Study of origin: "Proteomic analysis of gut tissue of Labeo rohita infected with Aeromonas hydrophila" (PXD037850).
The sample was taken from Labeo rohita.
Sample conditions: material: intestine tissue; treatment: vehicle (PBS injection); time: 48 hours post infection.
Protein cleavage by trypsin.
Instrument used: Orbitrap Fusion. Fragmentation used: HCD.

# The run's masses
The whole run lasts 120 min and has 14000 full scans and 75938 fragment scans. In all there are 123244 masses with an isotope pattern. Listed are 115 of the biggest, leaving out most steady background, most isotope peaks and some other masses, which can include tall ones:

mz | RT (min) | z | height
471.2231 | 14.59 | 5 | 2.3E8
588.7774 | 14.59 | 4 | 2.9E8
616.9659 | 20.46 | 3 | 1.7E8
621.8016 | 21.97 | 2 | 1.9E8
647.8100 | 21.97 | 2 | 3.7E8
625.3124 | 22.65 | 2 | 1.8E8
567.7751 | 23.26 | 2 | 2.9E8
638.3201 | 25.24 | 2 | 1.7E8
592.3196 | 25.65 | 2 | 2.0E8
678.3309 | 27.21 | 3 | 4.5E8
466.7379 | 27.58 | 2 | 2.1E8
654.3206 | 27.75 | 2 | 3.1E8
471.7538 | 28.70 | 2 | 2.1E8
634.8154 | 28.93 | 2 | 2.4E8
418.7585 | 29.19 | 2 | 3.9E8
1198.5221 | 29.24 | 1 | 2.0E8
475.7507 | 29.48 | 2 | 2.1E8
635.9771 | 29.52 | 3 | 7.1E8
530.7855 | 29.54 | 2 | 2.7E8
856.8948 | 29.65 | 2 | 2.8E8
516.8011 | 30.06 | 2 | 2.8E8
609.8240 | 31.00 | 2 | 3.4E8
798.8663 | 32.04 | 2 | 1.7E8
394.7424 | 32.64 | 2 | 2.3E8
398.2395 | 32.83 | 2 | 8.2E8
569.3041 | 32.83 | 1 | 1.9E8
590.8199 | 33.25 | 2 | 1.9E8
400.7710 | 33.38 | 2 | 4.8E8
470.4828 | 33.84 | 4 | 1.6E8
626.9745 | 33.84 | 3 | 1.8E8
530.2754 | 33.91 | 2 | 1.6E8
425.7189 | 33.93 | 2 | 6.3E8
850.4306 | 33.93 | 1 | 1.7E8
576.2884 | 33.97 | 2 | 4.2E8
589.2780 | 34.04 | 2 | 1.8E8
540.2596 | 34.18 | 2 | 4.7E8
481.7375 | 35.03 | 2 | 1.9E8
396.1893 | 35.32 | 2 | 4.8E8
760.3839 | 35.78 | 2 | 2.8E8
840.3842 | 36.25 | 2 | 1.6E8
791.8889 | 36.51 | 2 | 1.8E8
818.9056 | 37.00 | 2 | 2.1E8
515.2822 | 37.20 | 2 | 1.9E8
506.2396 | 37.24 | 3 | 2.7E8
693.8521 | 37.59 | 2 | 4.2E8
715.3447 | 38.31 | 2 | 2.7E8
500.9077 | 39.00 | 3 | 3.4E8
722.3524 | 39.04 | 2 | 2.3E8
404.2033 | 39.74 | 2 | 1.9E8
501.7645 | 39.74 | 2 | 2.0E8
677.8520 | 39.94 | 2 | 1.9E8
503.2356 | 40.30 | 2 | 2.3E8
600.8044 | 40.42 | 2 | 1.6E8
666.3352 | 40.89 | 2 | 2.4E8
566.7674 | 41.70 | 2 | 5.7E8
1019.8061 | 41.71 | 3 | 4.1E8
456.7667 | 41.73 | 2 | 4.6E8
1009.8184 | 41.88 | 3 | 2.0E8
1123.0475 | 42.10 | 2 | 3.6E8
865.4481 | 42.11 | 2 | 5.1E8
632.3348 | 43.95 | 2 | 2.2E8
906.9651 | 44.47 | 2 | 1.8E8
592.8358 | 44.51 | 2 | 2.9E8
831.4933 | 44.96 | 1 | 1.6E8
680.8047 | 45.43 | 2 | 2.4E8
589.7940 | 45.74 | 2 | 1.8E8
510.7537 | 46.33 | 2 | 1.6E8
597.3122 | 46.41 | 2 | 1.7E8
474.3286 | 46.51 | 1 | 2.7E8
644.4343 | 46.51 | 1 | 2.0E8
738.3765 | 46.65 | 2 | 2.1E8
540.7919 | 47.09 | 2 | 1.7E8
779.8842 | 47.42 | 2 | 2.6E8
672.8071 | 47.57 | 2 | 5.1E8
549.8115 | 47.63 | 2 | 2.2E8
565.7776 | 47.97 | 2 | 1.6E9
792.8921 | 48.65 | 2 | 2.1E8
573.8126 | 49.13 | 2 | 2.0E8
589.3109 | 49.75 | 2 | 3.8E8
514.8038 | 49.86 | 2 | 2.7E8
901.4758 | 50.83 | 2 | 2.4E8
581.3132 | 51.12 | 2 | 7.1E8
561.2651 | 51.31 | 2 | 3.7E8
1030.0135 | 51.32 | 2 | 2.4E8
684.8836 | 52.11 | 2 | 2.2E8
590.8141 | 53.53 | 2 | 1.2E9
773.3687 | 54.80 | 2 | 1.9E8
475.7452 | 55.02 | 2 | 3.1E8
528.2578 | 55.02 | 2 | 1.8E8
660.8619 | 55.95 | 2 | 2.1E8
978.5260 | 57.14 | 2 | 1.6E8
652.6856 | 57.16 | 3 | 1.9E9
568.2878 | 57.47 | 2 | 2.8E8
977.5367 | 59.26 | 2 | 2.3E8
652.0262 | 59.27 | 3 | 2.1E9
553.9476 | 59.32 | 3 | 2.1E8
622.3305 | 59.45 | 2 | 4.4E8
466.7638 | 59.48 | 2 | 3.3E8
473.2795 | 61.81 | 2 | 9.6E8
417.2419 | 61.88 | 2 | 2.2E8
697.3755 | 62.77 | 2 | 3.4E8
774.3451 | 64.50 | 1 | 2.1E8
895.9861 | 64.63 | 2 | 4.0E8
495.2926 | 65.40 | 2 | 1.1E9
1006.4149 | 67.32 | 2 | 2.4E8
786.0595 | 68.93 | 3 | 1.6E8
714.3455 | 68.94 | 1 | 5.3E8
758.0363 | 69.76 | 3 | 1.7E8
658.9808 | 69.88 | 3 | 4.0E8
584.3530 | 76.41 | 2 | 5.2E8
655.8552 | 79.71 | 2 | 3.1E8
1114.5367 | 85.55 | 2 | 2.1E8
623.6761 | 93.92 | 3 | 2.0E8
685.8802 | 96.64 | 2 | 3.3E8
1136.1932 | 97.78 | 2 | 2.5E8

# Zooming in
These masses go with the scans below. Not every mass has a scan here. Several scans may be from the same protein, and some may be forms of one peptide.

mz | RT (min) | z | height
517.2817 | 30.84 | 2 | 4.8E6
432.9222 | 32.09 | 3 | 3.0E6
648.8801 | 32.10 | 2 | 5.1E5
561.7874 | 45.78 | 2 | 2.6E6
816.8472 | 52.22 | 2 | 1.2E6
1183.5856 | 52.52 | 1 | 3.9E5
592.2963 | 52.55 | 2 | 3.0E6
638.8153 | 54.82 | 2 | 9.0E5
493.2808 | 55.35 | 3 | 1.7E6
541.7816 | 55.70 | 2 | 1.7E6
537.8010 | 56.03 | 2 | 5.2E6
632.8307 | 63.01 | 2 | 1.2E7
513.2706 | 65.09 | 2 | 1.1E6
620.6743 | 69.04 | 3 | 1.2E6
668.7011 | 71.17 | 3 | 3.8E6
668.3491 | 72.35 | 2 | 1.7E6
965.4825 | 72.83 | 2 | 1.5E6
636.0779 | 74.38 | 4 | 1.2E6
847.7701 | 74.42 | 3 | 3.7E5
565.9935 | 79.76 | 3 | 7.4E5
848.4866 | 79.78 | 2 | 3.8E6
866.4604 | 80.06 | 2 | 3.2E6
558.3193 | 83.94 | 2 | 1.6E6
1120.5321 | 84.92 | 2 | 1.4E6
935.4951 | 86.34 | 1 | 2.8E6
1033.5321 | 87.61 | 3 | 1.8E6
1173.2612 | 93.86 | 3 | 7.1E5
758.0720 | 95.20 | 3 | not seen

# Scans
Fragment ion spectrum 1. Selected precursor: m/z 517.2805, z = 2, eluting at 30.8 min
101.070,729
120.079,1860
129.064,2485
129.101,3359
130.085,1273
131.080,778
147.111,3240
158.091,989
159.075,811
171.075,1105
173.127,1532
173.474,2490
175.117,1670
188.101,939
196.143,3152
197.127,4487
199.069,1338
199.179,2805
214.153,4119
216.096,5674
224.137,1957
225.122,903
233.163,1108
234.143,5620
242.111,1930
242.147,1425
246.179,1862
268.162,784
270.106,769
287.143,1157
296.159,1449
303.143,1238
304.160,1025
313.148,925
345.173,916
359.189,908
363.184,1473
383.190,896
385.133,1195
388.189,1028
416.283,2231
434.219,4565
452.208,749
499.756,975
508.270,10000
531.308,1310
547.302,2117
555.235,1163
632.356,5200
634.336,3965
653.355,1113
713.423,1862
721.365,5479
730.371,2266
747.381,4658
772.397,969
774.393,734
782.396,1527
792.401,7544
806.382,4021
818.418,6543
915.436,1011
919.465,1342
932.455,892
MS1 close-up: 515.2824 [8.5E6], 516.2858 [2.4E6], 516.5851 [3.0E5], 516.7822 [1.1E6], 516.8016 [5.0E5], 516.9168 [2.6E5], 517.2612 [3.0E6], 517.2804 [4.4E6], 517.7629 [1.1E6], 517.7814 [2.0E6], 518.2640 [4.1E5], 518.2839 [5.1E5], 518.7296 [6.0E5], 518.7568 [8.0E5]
Ion assignments: 147.111 = y1, 234.143 = y2, 363.184 = y3, 434.219 = y4, 547.302 = y5, 634.336 = y6, 721.365 = y7, 792.401 = y8, 242.147 = b2, 129.101 = y1-H2O, 130.085 = y1-NH3, 345.173 = y3-H2O, 774.393 = y8-H2O, 388.189 = y8-NH3(2+), 224.137 = b2-H2O, 225.122 = b2-NH3, 296.159 = b3-NH3, 383.190 = b4-NH3, 653.355 = b7-H2O, 782.396 = b8-H2O, 101.070 = a1, 214.153 = a2, 508.270 = p-H2O(2+), 131.080 = AS-CO internal, 159.075 = AS internal, 359.189 = LASS internal
Proposed peptides:
1. QLASSIAESK 99%
Likely co-fragmented peptide: TNADTDGLVK, 2+, precursor 517.26. Ions: 216.096 = b2, 246.179 = y2, 416.283 = y4, 531.308 = y5, 632.356 = y6, 747.381 = y7, 818.418 = y8, 932.455 = y9

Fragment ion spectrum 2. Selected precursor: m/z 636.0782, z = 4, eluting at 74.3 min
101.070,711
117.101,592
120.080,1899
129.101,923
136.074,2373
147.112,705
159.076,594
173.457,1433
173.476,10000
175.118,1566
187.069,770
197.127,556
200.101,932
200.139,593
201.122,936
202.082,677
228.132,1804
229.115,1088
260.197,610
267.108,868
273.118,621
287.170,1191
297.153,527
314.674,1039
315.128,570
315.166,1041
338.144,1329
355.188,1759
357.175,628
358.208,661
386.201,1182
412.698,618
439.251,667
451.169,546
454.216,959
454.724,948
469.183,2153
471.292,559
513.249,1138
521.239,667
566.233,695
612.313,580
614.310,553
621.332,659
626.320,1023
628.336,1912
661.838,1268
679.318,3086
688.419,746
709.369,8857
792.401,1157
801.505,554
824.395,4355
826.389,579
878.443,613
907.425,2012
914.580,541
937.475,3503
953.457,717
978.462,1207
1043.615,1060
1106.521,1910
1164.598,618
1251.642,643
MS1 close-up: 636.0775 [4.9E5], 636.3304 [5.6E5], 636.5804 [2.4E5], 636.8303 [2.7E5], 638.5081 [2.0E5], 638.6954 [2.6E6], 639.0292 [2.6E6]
Ion assignments: 175.118 = y1, 513.249 = y4, 612.313 = y5, 709.369 = y6, 355.188 = y6(2+), 824.395 = y7, 412.698 = y7(2+), 937.475 = y8, 1164.598 = y11, 1251.642 = y12, 626.320 = y12(2+), 661.838 = y13(2+), 267.108 = b2, 338.144 = b3, 469.183 = b4, 566.233 = b5, 679.318 = b6, 792.401 = b7, 907.425 = b8, 454.216 = b8(2+), 978.462 = b9, 1106.521 = b10, 451.169 = b4-H2O, 159.076 = AS internal, 187.069 = DA internal, 197.127 = PV internal, 200.101 = AQ internal, 201.122 = LD-CO internal, 202.082 = NS internal, 228.132 = GGI internal, 229.115 = LD internal, 273.118 = ASGG internal, 315.128 = DAQ internal, 315.166 = SGGI internal, 439.251 = PLLD internal, 101.070 = imm Q
Proposed peptides:
1. EHAMPLLDAQLASGGIIDPVNSHR 99%

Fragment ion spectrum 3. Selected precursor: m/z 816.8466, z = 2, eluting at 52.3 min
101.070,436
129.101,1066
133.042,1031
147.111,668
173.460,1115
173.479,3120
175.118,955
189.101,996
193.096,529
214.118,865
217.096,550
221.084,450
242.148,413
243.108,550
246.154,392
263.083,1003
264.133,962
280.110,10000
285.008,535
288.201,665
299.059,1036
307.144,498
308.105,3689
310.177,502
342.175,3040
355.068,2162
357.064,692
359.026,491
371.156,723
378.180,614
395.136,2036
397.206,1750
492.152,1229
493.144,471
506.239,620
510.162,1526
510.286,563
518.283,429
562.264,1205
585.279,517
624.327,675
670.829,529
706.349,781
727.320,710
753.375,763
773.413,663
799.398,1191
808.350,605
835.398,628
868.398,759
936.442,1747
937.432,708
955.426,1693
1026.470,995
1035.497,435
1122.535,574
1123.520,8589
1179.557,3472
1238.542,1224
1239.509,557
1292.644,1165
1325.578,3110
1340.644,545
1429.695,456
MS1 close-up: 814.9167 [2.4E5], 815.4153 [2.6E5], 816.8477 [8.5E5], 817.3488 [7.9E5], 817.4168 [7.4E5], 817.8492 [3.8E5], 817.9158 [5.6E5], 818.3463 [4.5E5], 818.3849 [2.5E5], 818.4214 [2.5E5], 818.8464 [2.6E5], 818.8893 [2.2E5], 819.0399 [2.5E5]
Ion assignments: 147.111 = y1, 310.177 = y2, 397.206 = y3, 510.286 = y4, 624.327 = y5, 753.375 = y6, 868.398 = y7, 955.426 = y8, 1026.470 = y9, 1123.520 = y10, 562.264 = y10(2+), 1238.542 = y11, 1325.578 = y12, 308.105 = b2, 395.136 = b3, 510.162 = b4, 129.101 = y1-H2O, 492.152 = b4-H2O, 133.042 = a1, 280.110 = a2, 371.156 = SDPA internal
Proposed peptides:
1. C[Carbamidomethyl]FSDPASDENISYK 99%
Likely co-fragmented peptide: VNQIGSVTESLQAC[Carbamidomethyl]K, 2+, precursor 817.41. Ions: 214.118 = b2, 307.144 = y2, 342.175 = b3, 378.180 = y3, 506.239 = y4, 706.349 = y6, 835.398 = y7, 936.442 = y8, 1122.535 = y10, 1179.557 = y11, 1292.644 = y12

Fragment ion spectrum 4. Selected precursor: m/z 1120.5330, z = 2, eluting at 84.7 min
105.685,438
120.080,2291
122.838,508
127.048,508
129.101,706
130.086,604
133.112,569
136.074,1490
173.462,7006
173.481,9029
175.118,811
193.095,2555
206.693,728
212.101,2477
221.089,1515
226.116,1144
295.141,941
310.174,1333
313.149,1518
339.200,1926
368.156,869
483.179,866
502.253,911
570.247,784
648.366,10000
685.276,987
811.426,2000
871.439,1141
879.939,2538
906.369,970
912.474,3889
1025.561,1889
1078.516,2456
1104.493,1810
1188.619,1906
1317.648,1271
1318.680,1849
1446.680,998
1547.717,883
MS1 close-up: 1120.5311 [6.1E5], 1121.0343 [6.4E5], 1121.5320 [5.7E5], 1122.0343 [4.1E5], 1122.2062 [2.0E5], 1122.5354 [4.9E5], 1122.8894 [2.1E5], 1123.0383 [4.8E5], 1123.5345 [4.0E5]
Ion assignments: 310.174 = y2, 648.366 = y5, 811.426 = y6, 912.474 = y7, 1025.561 = y8, 1188.619 = y9, 1317.648 = y10, 221.089 = b2, 368.156 = b3, 483.179 = b4, 129.101 = y1-H2O, 130.086 = y1-NH3, 193.095 = a2, 212.101 = PN internal, 226.116 = PQ internal, 313.149 = PNT internal, 339.200 = PQL internal, 570.247 = PNTQE internal, 120.080 = imm F, 136.074 = imm Y
Proposed peptides:
1. GYFDPNTQEYITYPQLYK 99%

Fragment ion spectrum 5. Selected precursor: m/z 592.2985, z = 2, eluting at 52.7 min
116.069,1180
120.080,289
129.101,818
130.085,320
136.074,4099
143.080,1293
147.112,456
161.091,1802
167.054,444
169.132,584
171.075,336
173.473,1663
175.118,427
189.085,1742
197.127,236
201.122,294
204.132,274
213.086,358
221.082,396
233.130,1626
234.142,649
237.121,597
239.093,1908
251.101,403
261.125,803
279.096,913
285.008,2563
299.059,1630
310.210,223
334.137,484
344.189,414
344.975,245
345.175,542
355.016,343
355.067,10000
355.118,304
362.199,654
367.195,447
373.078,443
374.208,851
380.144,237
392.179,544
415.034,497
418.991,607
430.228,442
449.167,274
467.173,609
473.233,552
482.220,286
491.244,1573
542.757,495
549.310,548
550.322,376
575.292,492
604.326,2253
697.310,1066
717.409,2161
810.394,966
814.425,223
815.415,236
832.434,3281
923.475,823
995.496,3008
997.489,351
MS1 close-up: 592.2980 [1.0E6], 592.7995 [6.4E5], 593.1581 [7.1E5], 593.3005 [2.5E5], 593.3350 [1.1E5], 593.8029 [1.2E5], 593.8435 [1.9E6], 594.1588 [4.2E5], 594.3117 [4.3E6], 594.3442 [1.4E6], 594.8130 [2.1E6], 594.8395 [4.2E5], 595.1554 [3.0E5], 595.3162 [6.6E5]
Ion assignments: 147.112 = y1, 234.142 = y2, 362.199 = y3, 491.244 = y4, 604.326 = y5, 717.409 = y6, 832.434 = y7, 995.496 = y8, 189.085 = b2, 467.173 = b4, 129.101 = y1-H2O, 130.085 = y1-NH3, 344.189 = y3-H2O, 345.175 = y3-NH3, 473.233 = y4-H2O, 814.425 = y7-H2O, 815.415 = y7-NH3, 171.075 = b2-H2O, 334.137 = b3-H2O, 449.167 = b4-H2O, 161.091 = a2, 380.144 = TYD internal, 392.179 = YDL internal, 136.074 = imm Y
Proposed peptides:
1. STYDLLEQSK 99%

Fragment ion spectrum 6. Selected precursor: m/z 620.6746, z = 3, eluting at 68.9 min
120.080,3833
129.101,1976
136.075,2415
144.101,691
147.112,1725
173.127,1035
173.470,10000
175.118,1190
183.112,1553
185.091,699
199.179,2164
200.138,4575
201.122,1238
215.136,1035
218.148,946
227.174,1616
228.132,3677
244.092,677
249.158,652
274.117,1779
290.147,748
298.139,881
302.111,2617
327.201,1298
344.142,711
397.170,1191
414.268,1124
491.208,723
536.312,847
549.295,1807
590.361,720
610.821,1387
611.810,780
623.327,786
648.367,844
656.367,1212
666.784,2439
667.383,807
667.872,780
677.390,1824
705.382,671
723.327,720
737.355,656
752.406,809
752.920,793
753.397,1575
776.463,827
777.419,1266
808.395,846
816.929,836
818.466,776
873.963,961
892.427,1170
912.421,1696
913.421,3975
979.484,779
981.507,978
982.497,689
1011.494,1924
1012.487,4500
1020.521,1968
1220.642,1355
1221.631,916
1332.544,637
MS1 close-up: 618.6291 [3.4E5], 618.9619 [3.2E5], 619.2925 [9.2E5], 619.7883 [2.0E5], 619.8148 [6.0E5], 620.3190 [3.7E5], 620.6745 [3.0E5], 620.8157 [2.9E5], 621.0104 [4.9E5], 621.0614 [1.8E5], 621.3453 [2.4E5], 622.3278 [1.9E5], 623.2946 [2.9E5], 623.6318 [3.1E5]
Ion assignments: 147.112 = y1, 590.361 = y5, 677.390 = y6, 776.463 = y7, 1020.521 = y9, 1220.642 = y11, 610.821 = y11(2+), 752.406 = y14(2+), 816.929 = y15(2+), 873.963 = y16(2+), 228.132 = b2, 129.101 = y1-H2O, 397.170 = b4-NH3, 623.327 = b6-NH3, 200.138 = a2, 344.142 = VDE internal
Proposed peptides:
1. LNEGLLTVDEVSSSLRK 99%

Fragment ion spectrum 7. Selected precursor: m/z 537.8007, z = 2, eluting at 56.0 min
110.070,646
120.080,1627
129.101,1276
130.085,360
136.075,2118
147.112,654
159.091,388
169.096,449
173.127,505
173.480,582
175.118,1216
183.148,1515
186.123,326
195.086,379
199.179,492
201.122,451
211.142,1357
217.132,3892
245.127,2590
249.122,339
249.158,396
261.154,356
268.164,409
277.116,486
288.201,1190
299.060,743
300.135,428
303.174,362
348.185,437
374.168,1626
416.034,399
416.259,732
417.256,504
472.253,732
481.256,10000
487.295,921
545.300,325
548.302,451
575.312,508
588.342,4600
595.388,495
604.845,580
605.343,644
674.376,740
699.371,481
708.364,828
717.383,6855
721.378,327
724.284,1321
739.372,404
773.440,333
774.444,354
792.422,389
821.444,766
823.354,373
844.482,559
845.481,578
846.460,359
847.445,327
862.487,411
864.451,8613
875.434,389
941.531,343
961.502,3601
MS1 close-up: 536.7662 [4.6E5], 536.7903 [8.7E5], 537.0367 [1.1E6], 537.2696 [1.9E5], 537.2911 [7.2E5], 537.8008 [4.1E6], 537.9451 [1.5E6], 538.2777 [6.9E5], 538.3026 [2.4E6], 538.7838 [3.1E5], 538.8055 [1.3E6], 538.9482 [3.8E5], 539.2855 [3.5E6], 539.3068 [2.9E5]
Ion assignments: 175.118 = y1, 303.174 = y2, 416.259 = y3, 487.295 = y4, 588.342 = y5, 717.383 = y6, 864.451 = y7, 961.502 = y8, 481.256 = y8(2+), 211.142 = b2, 699.371 = y6-H2O, 472.253 = y8-H2O(2+), 183.148 = a2, 217.132 = PF-CO internal, 245.127 = PF internal, 249.122 = FE-CO internal, 277.116 = FE internal, 374.168 = PFE internal, 120.080 = imm F
Proposed peptides:
1. IPFETAIQR 99%

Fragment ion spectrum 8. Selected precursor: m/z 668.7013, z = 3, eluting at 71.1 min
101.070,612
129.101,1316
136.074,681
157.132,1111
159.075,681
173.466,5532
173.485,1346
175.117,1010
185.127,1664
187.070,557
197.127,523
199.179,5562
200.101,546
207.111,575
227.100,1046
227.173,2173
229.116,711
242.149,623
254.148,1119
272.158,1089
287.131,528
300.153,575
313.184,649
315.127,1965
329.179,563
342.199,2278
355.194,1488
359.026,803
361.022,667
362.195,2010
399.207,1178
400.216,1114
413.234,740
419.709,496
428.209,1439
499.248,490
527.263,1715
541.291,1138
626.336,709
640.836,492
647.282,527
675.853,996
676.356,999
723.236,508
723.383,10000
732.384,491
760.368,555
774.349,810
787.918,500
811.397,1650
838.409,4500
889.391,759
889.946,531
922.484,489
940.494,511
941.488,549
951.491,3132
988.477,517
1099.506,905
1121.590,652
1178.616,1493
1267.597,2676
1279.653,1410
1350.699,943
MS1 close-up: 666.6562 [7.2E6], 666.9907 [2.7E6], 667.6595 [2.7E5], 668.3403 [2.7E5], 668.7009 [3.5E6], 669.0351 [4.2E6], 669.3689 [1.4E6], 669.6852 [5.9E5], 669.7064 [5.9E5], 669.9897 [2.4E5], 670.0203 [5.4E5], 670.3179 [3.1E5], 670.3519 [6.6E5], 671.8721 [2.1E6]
Ion assignments: 175.117 = y1, 399.207 = y3, 527.263 = y4, 626.336 = y5, 723.383 = y6, 362.195 = y6(2+), 838.409 = y7, 419.709 = y7(2+), 951.491 = y8, 1121.590 = y10, 1178.616 = y11, 1279.653 = y12, 1350.699 = y13, 675.853 = y13(2+), 227.173 = b2, 342.199 = b3, 413.234 = b4, 541.291 = b5, 940.494 = b10, 922.484 = b10-H2O, 199.179 = a2, 159.075 = TG internal, 187.070 = DA internal, 197.127 = PV internal, 200.101 = AQ internal, 229.116 = LD internal, 242.149 = QL internal, 287.131 = ATGG internal, 300.153 = LDA internal, 313.184 = AQL internal, 315.127 = DAQ internal, 329.179 = TGGI internal, 428.209 = LDAQ internal, 101.070 = imm Q, 676.356 = y13(2+)+i
Proposed peptides:
1. LLDAQLATGGIIDPVQSHR 99%
Likely co-fragmented peptide: LASLPEKPAPIDWSYYR, 3+, precursor 669.35. Ions: 185.127 = b2, 272.158 = b3, 774.349 = y5, 1099.506 = y8, 1267.597 = y10

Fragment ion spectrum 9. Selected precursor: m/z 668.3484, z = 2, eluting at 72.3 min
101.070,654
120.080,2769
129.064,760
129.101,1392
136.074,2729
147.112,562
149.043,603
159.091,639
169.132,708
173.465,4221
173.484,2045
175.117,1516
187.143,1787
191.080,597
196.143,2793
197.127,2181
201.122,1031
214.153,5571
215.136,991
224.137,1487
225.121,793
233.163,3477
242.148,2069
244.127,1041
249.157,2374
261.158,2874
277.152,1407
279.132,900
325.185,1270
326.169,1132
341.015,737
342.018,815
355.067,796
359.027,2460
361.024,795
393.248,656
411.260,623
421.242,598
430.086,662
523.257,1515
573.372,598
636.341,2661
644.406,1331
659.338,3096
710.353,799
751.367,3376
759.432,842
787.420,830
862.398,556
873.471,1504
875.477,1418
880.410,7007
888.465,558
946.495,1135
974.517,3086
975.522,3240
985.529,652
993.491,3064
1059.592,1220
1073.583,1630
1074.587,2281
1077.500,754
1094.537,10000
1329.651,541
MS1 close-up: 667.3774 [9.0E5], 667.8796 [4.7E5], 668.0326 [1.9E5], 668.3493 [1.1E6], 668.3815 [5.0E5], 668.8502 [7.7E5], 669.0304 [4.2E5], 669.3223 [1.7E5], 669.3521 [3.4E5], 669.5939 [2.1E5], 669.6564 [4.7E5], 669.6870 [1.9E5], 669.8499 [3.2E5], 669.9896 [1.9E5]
Ion assignments: 175.117 = y1, 523.257 = y4, 636.341 = y5, 751.367 = y6, 880.410 = y7, 993.491 = y8, 1094.537 = y9, 242.148 = b2, 862.398 = y7-H2O, 224.137 = b2-H2O, 225.121 = b2-NH3, 325.185 = b3-H2O, 326.169 = b3-NH3, 101.070 = a1, 214.153 = a2, 659.338 = p-H2O(2+), 187.143 = IT-CO internal, 197.127 = IT-H2O internal, 215.136 = IT internal, 249.157 = LY-CO internal, 277.152 = LY internal, 136.074 = imm Y
Proposed peptides:
1. QITIEDLYNAR 99%

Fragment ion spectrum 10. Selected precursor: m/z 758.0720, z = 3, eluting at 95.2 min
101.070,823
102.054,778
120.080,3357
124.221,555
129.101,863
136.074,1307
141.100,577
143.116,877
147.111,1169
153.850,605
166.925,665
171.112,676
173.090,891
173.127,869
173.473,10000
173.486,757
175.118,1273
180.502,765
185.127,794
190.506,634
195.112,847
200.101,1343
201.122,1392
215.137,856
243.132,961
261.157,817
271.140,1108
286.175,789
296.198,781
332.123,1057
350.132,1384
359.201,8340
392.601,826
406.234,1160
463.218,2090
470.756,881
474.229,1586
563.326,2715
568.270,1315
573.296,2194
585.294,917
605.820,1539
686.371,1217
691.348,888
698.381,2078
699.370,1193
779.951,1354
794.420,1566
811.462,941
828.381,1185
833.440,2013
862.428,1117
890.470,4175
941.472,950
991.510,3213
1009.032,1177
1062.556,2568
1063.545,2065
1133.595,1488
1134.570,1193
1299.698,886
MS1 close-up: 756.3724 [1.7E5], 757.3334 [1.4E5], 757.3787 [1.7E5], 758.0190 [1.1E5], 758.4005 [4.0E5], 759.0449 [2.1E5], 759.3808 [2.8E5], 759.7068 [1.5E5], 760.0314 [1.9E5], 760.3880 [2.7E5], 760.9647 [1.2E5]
Ion assignments: 175.118 = y1, 359.201 = y3, 474.229 = y4, 573.296 = y5, 686.371 = y6, 833.440 = y7, 890.470 = y8, 991.510 = y9, 1062.556 = y10, 1133.595 = y11, 585.294 = b6, 698.381 = b7, 811.462 = b8, 1063.545 = y21-H2O(2+), 568.270 = b6-NH3, 101.070 = a1, 143.116 = GI-CO internal, 171.112 = GI internal, 173.090 = AT internal, 185.127 = IA internal, 200.101 = AQ internal, 215.137 = LE-CO internal, 243.132 = LE internal, 261.157 = FI internal, 271.140 = AQA internal, 102.054 = imm E, 120.080 = imm F
Proposed peptides:
1. QNTGIALLEAQAATGFIVDPSR 99%

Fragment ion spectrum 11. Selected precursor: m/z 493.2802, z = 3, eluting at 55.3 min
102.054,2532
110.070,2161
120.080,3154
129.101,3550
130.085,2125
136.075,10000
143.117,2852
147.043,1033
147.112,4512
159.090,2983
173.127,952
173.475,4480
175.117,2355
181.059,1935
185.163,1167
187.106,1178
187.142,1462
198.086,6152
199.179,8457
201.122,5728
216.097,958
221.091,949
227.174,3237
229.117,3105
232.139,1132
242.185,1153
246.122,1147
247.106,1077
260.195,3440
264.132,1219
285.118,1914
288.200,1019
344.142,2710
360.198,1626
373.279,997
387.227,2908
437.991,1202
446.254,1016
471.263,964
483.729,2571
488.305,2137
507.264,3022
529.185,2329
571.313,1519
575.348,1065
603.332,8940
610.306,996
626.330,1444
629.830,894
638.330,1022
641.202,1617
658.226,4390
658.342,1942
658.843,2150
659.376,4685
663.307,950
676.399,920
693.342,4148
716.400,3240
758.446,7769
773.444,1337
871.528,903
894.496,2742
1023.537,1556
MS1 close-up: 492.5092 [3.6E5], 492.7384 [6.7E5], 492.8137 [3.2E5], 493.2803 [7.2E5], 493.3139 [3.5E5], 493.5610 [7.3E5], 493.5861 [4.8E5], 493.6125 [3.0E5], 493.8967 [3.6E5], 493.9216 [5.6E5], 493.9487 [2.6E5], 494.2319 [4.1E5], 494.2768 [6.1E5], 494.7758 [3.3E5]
Ion assignments: 147.112 = y1, 894.496 = y7, 1023.537 = y8, 626.330 = y10(2+), 227.174 = b2, 129.101 = y1-H2O, 130.085 = y1-NH3, 199.179 = a2, 102.054 = imm E, 136.075 = imm Y
Proposed peptides:
1. IIDLETYNQLKK 90%

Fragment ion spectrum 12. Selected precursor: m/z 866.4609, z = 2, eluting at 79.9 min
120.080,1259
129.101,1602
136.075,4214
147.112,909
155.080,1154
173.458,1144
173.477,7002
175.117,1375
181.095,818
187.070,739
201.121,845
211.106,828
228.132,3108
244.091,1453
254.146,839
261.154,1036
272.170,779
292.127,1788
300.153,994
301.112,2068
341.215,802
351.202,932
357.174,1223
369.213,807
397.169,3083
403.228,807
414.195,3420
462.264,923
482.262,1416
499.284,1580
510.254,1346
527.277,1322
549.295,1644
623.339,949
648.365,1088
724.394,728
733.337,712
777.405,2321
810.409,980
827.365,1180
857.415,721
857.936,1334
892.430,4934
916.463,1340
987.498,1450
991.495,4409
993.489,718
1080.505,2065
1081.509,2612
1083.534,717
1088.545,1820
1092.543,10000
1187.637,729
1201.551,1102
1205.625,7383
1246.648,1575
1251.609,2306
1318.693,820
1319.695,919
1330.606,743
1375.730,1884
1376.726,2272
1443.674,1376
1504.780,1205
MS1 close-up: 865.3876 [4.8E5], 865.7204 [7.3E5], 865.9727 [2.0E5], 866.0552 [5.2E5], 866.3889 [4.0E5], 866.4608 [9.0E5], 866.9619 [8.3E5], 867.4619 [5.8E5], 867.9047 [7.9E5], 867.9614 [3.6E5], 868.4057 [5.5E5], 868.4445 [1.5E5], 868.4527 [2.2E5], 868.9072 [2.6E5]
Compared with scan 6, the neutral mass is about 128.09 Da lighter. Shared peaks include that scan's b2. Shifted by that mass: scan 6's y5 to 462.264 (y4 here), y6 to 549.295 (y5 here), y7 to 648.365 (y6 here), y9 to 892.430 (y8 here), y11 to 1092.543 (y10 here).
Ion assignments: 175.117 = y1, 462.264 = y4, 549.295 = y5, 648.365 = y6, 777.405 = y7, 892.430 = y8, 991.495 = y9, 1092.543 = y10, 1205.625 = y11, 1375.730 = y13, 1504.780 = y14, 228.132 = b2, 357.174 = b3, 414.195 = b4, 527.277 = b5, 211.106 = b2-NH3, 397.169 = b4-NH3, 510.254 = b5-NH3, 623.339 = b6-NH3, 499.284 = a5, 857.936 = p-NH3(2+), 187.070 = EG internal, 201.121 = TV internal, 244.091 = NE internal, 300.153 = EGL internal, 301.112 = NEG internal, 1376.726 = y13+i
Proposed peptides:
1. LNEGLLTVDEVSSSLR 98%
Likely co-fragmented peptide: LPGTIYTAAAEIEAAGGK, 2+, precursor 866.96. Ions: 147.112 = y1, 261.154 = y3, 369.213 = b4, 403.228 = y5, 916.463 = y10, 987.498 = y11, 1088.545 = y12, 1251.609 = y13

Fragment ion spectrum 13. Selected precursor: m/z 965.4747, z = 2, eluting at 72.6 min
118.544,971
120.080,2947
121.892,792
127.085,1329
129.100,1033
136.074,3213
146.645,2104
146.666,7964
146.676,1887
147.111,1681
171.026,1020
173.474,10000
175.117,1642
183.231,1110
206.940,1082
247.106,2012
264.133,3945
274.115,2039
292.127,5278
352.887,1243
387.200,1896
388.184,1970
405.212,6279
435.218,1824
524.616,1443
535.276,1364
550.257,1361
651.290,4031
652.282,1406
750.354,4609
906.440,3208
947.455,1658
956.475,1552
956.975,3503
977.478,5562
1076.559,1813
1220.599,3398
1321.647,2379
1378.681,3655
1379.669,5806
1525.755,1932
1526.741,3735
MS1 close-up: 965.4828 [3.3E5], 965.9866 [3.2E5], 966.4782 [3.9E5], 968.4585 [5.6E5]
Ion assignments: 147.111 = y1, 435.218 = y4, 550.257 = y5, 651.290 = y6, 750.354 = y7, 906.440 = y9, 977.478 = y10, 1076.559 = y11, 1220.599 = y13, 1321.647 = y14, 1378.681 = y15, 1525.755 = y16, 292.127 = b2, 405.212 = b3, 129.100 = y1-H2O, 274.115 = b2-H2O, 387.200 = b3-H2O, 388.184 = b3-NH3, 264.133 = a2, 956.475 = p-H2O(2+), 956.975 = p-NH3(2+), 120.080 = imm F, 136.074 = imm Y
Proposed peptides:
1. QYLFGTGSVAGVVTDSNSK 90%

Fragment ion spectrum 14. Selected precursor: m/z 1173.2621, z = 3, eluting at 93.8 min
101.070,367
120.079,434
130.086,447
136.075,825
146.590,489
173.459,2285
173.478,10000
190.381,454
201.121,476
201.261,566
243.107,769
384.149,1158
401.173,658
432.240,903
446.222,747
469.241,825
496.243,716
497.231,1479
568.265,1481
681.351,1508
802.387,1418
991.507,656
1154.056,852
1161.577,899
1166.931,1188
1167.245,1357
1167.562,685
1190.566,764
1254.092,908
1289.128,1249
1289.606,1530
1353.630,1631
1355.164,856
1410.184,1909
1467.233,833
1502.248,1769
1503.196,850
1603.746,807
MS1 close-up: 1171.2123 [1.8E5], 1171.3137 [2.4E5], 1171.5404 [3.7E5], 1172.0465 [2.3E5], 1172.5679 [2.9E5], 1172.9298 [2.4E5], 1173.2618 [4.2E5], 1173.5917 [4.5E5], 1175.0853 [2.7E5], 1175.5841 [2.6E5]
Ion assignments: 432.240 = y4, 1603.746 = y14, 802.387 = y14(2+), 1154.056 = y21(2+), 1289.128 = y24(2+), 1353.630 = y25(2+), 1410.184 = y26(2+), 1502.248 = y28(2+), 243.107 = b2, 401.173 = b4, 130.086 = y1-NH3, 384.149 = b4-NH3, 496.243 = b5-H2O, 497.231 = b5-NH3, 568.265 = b6-NH3, 681.351 = b7-NH3, 101.070 = a1, 1166.931 = p-H2O(3+), 1167.245 = p-NH3(3+), 201.121 = TV internal, 120.079 = imm F
Proposed peptides:
1. QNTGIALLEAQAATGFIVDPSRNEC[Carbamidomethyl]LTVDDAVK as its M+1 isotope 90%

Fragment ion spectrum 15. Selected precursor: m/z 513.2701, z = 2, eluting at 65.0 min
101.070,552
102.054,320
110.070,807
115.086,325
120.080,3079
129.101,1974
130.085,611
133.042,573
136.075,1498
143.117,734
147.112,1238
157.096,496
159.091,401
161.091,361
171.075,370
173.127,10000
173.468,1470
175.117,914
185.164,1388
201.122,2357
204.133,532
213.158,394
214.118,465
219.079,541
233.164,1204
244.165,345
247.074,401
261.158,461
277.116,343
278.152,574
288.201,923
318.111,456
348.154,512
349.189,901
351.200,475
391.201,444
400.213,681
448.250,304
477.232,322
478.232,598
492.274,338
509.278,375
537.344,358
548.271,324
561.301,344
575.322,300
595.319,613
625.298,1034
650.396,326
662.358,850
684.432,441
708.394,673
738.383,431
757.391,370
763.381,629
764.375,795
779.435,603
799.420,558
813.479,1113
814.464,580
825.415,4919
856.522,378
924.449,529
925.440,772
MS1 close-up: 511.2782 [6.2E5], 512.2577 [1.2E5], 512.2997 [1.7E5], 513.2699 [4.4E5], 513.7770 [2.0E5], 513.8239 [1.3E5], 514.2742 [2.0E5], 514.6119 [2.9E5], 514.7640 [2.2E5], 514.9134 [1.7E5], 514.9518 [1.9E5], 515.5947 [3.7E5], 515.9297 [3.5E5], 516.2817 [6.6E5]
Ion assignments: 147.112 = y1, 278.152 = y2, 349.189 = y3, 478.232 = y4, 625.298 = y5, 738.383 = y6, 825.415 = y7, 201.122 = b2, 129.101 = y1-H2O, 130.085 = y1-NH3, 173.127 = a2, 233.164 = LF-CO internal, 261.158 = LF internal, 277.116 = FE internal, 348.154 = FEA internal, 477.232 = SLFE internal, 102.054 = imm E, 120.080 = imm F
Proposed peptides:
1. TVSLFEAMK 99%

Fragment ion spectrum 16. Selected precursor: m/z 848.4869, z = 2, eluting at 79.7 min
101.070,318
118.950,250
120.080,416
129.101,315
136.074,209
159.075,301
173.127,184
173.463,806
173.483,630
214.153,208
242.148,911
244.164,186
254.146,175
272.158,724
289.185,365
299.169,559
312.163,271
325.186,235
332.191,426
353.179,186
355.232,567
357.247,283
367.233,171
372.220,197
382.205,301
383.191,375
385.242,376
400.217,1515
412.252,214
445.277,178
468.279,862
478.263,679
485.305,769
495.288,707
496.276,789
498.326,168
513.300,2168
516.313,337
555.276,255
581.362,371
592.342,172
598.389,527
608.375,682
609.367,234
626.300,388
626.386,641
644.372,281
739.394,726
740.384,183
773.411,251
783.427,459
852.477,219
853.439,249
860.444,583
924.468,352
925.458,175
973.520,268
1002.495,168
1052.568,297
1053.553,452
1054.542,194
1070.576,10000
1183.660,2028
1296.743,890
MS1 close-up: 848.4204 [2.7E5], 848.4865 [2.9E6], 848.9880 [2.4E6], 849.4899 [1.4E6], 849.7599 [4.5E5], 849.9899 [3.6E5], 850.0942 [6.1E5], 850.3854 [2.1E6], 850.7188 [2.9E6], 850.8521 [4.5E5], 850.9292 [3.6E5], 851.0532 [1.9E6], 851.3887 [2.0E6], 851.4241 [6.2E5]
Ion assignments: 332.191 = y3, 445.277 = y4, 516.313 = y5, 644.372 = y6, 773.411 = y7, 860.444 = y8, 973.520 = y9, 1070.576 = y10, 1183.660 = y11, 592.342 = y11(2+), 1296.743 = y12, 159.075 = b2, 272.158 = b3, 400.217 = b4, 513.300 = b5, 626.386 = b6, 129.101 = y1-H2O, 478.263 = y9-H2O(2+), 1052.568 = y10-H2O, 1053.553 = y10-NH3, 254.146 = b3-H2O, 382.205 = b4-H2O, 383.191 = b4-NH3, 495.288 = b5-H2O, 496.276 = b5-NH3, 608.375 = b6-H2O, 244.164 = a3, 372.220 = a4, 485.305 = a5, 598.389 = a6, 214.153 = LQ-CO internal, 242.148 = LQ internal, 299.169 = GLQ internal, 355.232 = LQL internal, 412.252 = GLQL internal, 555.276 = PLSEQ internal, 101.070 = imm Q
Proposed peptides:
1. TGLQLLPLSEQAINAK 99%

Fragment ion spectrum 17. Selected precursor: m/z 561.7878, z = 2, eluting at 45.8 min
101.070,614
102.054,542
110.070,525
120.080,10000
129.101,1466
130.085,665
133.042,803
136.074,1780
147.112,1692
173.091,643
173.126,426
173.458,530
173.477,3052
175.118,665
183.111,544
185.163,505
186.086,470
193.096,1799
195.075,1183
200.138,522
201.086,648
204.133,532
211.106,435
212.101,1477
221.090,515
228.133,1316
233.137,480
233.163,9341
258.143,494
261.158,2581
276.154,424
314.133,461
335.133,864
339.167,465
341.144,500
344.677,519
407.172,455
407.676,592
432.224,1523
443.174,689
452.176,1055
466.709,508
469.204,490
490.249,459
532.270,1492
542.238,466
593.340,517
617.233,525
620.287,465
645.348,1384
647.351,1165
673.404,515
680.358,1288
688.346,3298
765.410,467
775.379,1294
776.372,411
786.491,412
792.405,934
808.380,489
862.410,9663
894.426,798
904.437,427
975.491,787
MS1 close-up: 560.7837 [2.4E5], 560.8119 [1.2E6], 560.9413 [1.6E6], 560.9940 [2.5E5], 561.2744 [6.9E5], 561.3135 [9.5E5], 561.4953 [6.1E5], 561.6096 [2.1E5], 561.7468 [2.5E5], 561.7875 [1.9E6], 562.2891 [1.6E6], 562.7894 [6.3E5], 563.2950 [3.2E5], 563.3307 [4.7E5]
Ion assignments: 147.112 = y1, 490.249 = y4, 688.346 = y6, 344.677 = y6(2+), 775.379 = y7, 862.410 = y8, 975.491 = y9, 261.158 = b2, 532.270 = b5, 129.101 = y1-H2O, 130.085 = y1-NH3, 233.163 = a2, 314.133 = PTD internal, 443.174 = PTDE internal, 542.238 = PTDEV internal, 102.054 = imm E, 120.080 = imm F
Proposed peptides:
1. FLSSPTDEVK 95%

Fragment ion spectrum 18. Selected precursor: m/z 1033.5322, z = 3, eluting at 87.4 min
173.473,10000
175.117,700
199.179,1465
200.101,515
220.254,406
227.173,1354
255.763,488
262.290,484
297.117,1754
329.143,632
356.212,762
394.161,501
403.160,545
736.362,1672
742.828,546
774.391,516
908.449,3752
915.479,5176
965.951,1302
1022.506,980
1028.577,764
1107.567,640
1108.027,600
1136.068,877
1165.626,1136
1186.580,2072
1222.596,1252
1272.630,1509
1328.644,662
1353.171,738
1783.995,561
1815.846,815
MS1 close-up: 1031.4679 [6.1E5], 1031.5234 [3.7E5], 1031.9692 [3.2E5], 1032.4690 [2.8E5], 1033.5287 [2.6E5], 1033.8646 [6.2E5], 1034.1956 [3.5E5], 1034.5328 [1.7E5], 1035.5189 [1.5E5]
Ion assignments: 175.117 = y1, 915.479 = y8, 1028.577 = y9, 1165.626 = y10, 908.449 = y15(2+), 965.951 = y16(2+), 1022.506 = y17(2+), 1107.567 = y19(2+), 1136.068 = y20(2+), 1186.580 = y21(2+), 1272.630 = y23(2+), 227.173 = b2, 356.212 = b3, 199.179 = a2, 200.101 = AQ internal, 329.143 = EAQ internal
Proposed peptides:
1. LLEAQTATGGIIDPEYNFHLPTEIATQR 90%

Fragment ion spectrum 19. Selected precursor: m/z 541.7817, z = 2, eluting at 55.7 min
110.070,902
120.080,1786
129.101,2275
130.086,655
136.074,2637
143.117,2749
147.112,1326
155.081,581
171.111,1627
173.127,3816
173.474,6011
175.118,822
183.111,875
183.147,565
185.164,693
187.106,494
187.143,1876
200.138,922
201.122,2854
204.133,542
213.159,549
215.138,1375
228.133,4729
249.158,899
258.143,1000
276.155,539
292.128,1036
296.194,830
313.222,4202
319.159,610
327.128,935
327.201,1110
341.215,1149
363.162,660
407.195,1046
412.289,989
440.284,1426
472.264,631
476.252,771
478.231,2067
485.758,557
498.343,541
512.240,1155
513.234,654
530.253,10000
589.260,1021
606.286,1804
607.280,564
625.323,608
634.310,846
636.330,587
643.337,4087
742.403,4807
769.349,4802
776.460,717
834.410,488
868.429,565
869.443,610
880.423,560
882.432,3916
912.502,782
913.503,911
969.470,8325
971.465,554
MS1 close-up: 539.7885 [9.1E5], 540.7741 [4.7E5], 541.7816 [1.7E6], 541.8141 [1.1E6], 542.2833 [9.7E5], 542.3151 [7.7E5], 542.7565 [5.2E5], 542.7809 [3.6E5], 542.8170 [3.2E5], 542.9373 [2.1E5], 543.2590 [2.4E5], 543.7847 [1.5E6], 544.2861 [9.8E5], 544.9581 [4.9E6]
Ion assignments: 147.112 = y1, 276.155 = y2, 407.195 = y3, 478.231 = y4, 606.286 = y5, 769.349 = y6, 882.432 = y7, 969.470 = y8, 201.122 = b2, 129.101 = y1-H2O, 130.086 = y1-NH3, 258.143 = y2-H2O, 589.260 = y5-NH3, 183.111 = b2-H2O, 296.194 = b3-H2O, 173.127 = a2, 363.162 = YQA internal, 136.074 = imm Y
Proposed peptides:
1. ISLYQAMEK 99%
Likely co-fragmented peptide: LGGIVLPNDGK, 2+, precursor 541.81. Ions: 171.111 = b2, 204.133 = y2, 228.133 = b3, 319.159 = y3, 341.215 = b4, 440.284 = b5, 530.253 = y5, 643.337 = y6, 742.403 = y7

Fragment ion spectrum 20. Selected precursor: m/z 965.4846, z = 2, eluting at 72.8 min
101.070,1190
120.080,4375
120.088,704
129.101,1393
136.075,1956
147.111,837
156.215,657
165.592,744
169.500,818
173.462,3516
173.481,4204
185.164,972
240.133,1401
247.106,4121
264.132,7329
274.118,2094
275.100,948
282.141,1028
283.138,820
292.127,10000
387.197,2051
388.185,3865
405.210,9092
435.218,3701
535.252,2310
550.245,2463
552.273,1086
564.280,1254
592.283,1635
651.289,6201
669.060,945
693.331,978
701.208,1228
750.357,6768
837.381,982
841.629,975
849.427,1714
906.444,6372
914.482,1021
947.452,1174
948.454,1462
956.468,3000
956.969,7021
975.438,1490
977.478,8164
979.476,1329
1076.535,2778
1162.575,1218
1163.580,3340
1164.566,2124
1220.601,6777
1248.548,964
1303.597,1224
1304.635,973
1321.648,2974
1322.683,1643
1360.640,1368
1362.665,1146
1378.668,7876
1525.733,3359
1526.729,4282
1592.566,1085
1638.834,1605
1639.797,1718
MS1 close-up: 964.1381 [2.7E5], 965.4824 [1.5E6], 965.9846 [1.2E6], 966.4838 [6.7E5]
The same precursor as scan 13 and at about the same time. Recurring here: scan 13's y6, y7, y9, y10, y13, y14, y15 and y16.
Ion assignments: 147.111 = y1, 435.218 = y4, 550.245 = y5, 651.289 = y6, 750.357 = y7, 849.427 = y8, 906.444 = y9, 977.478 = y10, 1163.580 = y12, 1220.601 = y13, 1321.648 = y14, 1378.668 = y15, 1525.733 = y16, 292.127 = b2, 405.210 = b3, 552.273 = b4, 129.101 = y1-H2O, 274.118 = b2-H2O, 275.100 = b2-NH3, 387.197 = b3-H2O, 388.185 = b3-NH3, 535.252 = b4-NH3, 1162.575 = b12-H2O, 101.070 = a1, 264.132 = a2, 956.468 = p-H2O(2+), 956.969 = p-NH3(2+), 120.080 = imm F, 136.075 = imm Y, 1526.729 = y16+i
Proposed peptides:
1. QYLFGTGSVAGVVTDSNSK 99%

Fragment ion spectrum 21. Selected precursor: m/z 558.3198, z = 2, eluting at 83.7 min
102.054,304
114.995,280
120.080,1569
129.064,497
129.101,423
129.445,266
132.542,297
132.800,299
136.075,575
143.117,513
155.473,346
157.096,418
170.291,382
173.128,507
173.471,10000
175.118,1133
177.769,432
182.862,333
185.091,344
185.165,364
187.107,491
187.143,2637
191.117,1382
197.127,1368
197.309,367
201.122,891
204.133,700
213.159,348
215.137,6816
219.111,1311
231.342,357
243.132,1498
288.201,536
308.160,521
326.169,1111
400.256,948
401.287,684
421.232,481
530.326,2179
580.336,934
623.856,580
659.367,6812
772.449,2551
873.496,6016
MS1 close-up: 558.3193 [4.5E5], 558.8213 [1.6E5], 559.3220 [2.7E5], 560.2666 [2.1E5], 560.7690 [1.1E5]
Ion assignments: 175.118 = y1, 288.201 = y2, 401.287 = y3, 530.326 = y4, 659.367 = y5, 772.449 = y6, 873.496 = y7, 243.132 = b2, 326.169 = b3-H2O, 102.054 = a1, 215.137 = a2
Proposed peptides:
1. EITIEELLR 99%

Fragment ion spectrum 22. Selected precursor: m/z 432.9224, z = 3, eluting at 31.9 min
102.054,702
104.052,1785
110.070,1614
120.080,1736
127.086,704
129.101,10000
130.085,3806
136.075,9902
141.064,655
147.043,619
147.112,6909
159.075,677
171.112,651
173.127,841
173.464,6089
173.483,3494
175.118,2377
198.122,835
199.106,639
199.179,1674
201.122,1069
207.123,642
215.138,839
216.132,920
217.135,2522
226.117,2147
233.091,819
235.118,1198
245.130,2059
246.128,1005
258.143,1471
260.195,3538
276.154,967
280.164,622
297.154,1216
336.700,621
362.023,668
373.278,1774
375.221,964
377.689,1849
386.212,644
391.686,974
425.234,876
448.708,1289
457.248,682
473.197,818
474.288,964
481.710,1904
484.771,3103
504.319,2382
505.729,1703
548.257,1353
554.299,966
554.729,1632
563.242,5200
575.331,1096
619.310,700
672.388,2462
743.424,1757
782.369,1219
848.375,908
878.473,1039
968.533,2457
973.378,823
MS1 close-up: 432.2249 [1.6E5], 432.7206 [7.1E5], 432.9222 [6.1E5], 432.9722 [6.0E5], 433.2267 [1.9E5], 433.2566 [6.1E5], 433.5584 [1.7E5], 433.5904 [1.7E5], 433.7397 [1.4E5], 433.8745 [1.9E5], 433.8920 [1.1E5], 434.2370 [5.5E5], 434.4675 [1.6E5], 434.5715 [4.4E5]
Ion assignments: 147.112 = y1, 276.154 = y2, 375.221 = y3, 474.288 = y4, 575.331 = y5, 672.388 = y6, 336.700 = y6(2+), 743.424 = y7, 968.533 = y9, 484.771 = y9(2+), 201.122 = b2, 129.101 = y1-H2O, 130.085 = y1-NH3, 258.143 = y2-H2O, 173.127 = a2, 297.154 = PQA internal, 102.054 = imm E
Proposed peptides:
1. LSKPQAPTVVEK 99%

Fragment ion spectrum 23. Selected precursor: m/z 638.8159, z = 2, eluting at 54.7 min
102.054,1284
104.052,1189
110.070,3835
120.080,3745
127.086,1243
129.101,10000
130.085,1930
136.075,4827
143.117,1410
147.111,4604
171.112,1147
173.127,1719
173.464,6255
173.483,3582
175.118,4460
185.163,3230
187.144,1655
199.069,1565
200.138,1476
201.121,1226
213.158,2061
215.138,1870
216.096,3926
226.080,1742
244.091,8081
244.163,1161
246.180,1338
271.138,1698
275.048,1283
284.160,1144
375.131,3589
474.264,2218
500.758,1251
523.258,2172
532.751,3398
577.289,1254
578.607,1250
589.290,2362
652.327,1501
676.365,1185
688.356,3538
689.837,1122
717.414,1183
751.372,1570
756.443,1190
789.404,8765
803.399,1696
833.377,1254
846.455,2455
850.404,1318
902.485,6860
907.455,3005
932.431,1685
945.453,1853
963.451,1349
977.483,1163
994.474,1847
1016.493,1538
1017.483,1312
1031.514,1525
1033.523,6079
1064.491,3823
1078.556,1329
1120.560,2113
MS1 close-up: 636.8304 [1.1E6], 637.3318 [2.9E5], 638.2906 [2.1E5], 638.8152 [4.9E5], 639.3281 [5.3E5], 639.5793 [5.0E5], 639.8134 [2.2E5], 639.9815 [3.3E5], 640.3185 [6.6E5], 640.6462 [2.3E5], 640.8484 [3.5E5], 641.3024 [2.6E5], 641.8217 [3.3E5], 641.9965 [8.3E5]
Ion assignments: 175.118 = y1, 474.264 = y4, 589.290 = y5, 688.356 = y6, 789.404 = y7, 902.485 = y8, 1033.523 = y9, 244.091 = b2, 375.131 = b3, 1016.493 = y9-NH3, 226.080 = b2-H2O, 216.096 = a2, 102.054 = imm E, 104.052 = imm M
Proposed peptides:
1. NEMLTVDEAVR 99%

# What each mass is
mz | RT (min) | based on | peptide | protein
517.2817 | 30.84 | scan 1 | QLASSIAESK | Plectin (A0ABQ8LYS5)
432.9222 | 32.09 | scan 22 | LSKPQAPTVVEK | Plectin (A0ABQ8LYS5)
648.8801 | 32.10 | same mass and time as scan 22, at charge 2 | LSKPQAPTVVEK | Plectin (A0ABQ8LYS5)
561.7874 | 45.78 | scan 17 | FLSSPTDEVK | Plectin (A0ABQ8LYS5)
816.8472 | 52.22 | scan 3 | C[Carbamidomethyl]FSDPASDENISYK | Plectin (A0ABQ8LYS5)
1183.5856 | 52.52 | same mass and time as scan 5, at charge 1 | STYDLLEQSK | Plectin (A0ABQ8LYS5)
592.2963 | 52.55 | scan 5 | STYDLLEQSK | Plectin (A0ABQ8LYS5)
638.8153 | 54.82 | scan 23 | NEMLTVDEAVR | Plectin (A0ABQ8LYS5)
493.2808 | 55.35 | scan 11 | IIDLETYNQLKK | Plectin (A0ABQ8LYS5)
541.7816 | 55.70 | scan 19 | ISLYQAMEK | Plectin (A0ABQ8LYS5)
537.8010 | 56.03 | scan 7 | IPFETAIQR | Plectin (A0ABQ8LYS5)
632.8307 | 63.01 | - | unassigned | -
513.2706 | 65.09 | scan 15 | TVSLFEAMK | Plectin (A0ABQ8LYS5)
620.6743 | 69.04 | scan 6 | LNEGLLTVDEVSSSLRK | Plectin (A0ABQ8LYS5)
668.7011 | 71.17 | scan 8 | LLDAQLATGGIIDPVQSHR | Plectin (A0ABQ8LYS5)
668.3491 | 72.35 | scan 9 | QITIEDLYNAR | Plectin (A0ABQ8LYS5)
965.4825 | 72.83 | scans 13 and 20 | QYLFGTGSVAGVVTDSNSK | Plectin (A0ABQ8LYS5)
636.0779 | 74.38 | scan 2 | EHAMPLLDAQLASGGIIDPVNSHR | Plectin (A0ABQ8LYS5)
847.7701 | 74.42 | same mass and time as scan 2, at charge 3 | EHAMPLLDAQLASGGIIDPVNSHR | Plectin (A0ABQ8LYS5)
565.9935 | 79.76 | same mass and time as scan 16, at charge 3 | TGLQLLPLSEQAINAK | Plectin (A0ABQ8LYS5)
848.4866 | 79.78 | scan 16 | TGLQLLPLSEQAINAK | Plectin (A0ABQ8LYS5)
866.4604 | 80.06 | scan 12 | LNEGLLTVDEVSSSLR | Plectin (A0ABQ8LYS5)
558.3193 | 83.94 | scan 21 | EITIEELLR | Plectin (A0ABQ8LYS5)
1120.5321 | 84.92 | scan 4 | GYFDPNTQEYITYPQLYK | Plectin (A0ABQ8LYS5)
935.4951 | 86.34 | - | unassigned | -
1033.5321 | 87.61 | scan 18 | LLEAQTATGGIIDPEYNFHLPTEIATQR | Plectin (A0ABQ8LYS5)
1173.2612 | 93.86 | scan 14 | QNTGIALLEAQAATGFIVDPSRNEC[Carbamidomethyl]LTVDDAVK as its M+1 isotope | Plectin (A0ABQ8LYS5)
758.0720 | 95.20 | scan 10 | QNTGIALLEAQAATGFIVDPSR | Plectin (A0ABQ8LYS5)

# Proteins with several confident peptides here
- Scans 1, 2, 3, 4, 5, 6, 7, 8, 9, 10, 11, 12, 13, 14, 15, 16, 17, 18, 19, 20, 21, 22 and 23: 22 peptides of Plectin (H4Q32_024422, A0ABQ8LYS5). These scans cover residues 3038-3046, 3058-3076, 3095-3122, 3130-3145, 3251-3260, 3307-3339, 3370-3378, 3384-3416, 3422-3445, 3464-3475, 3564-3586, 3602-3620, 3656-3666, 3716-3743, 3804-3812 and 3824-3840 of its 4445 residues.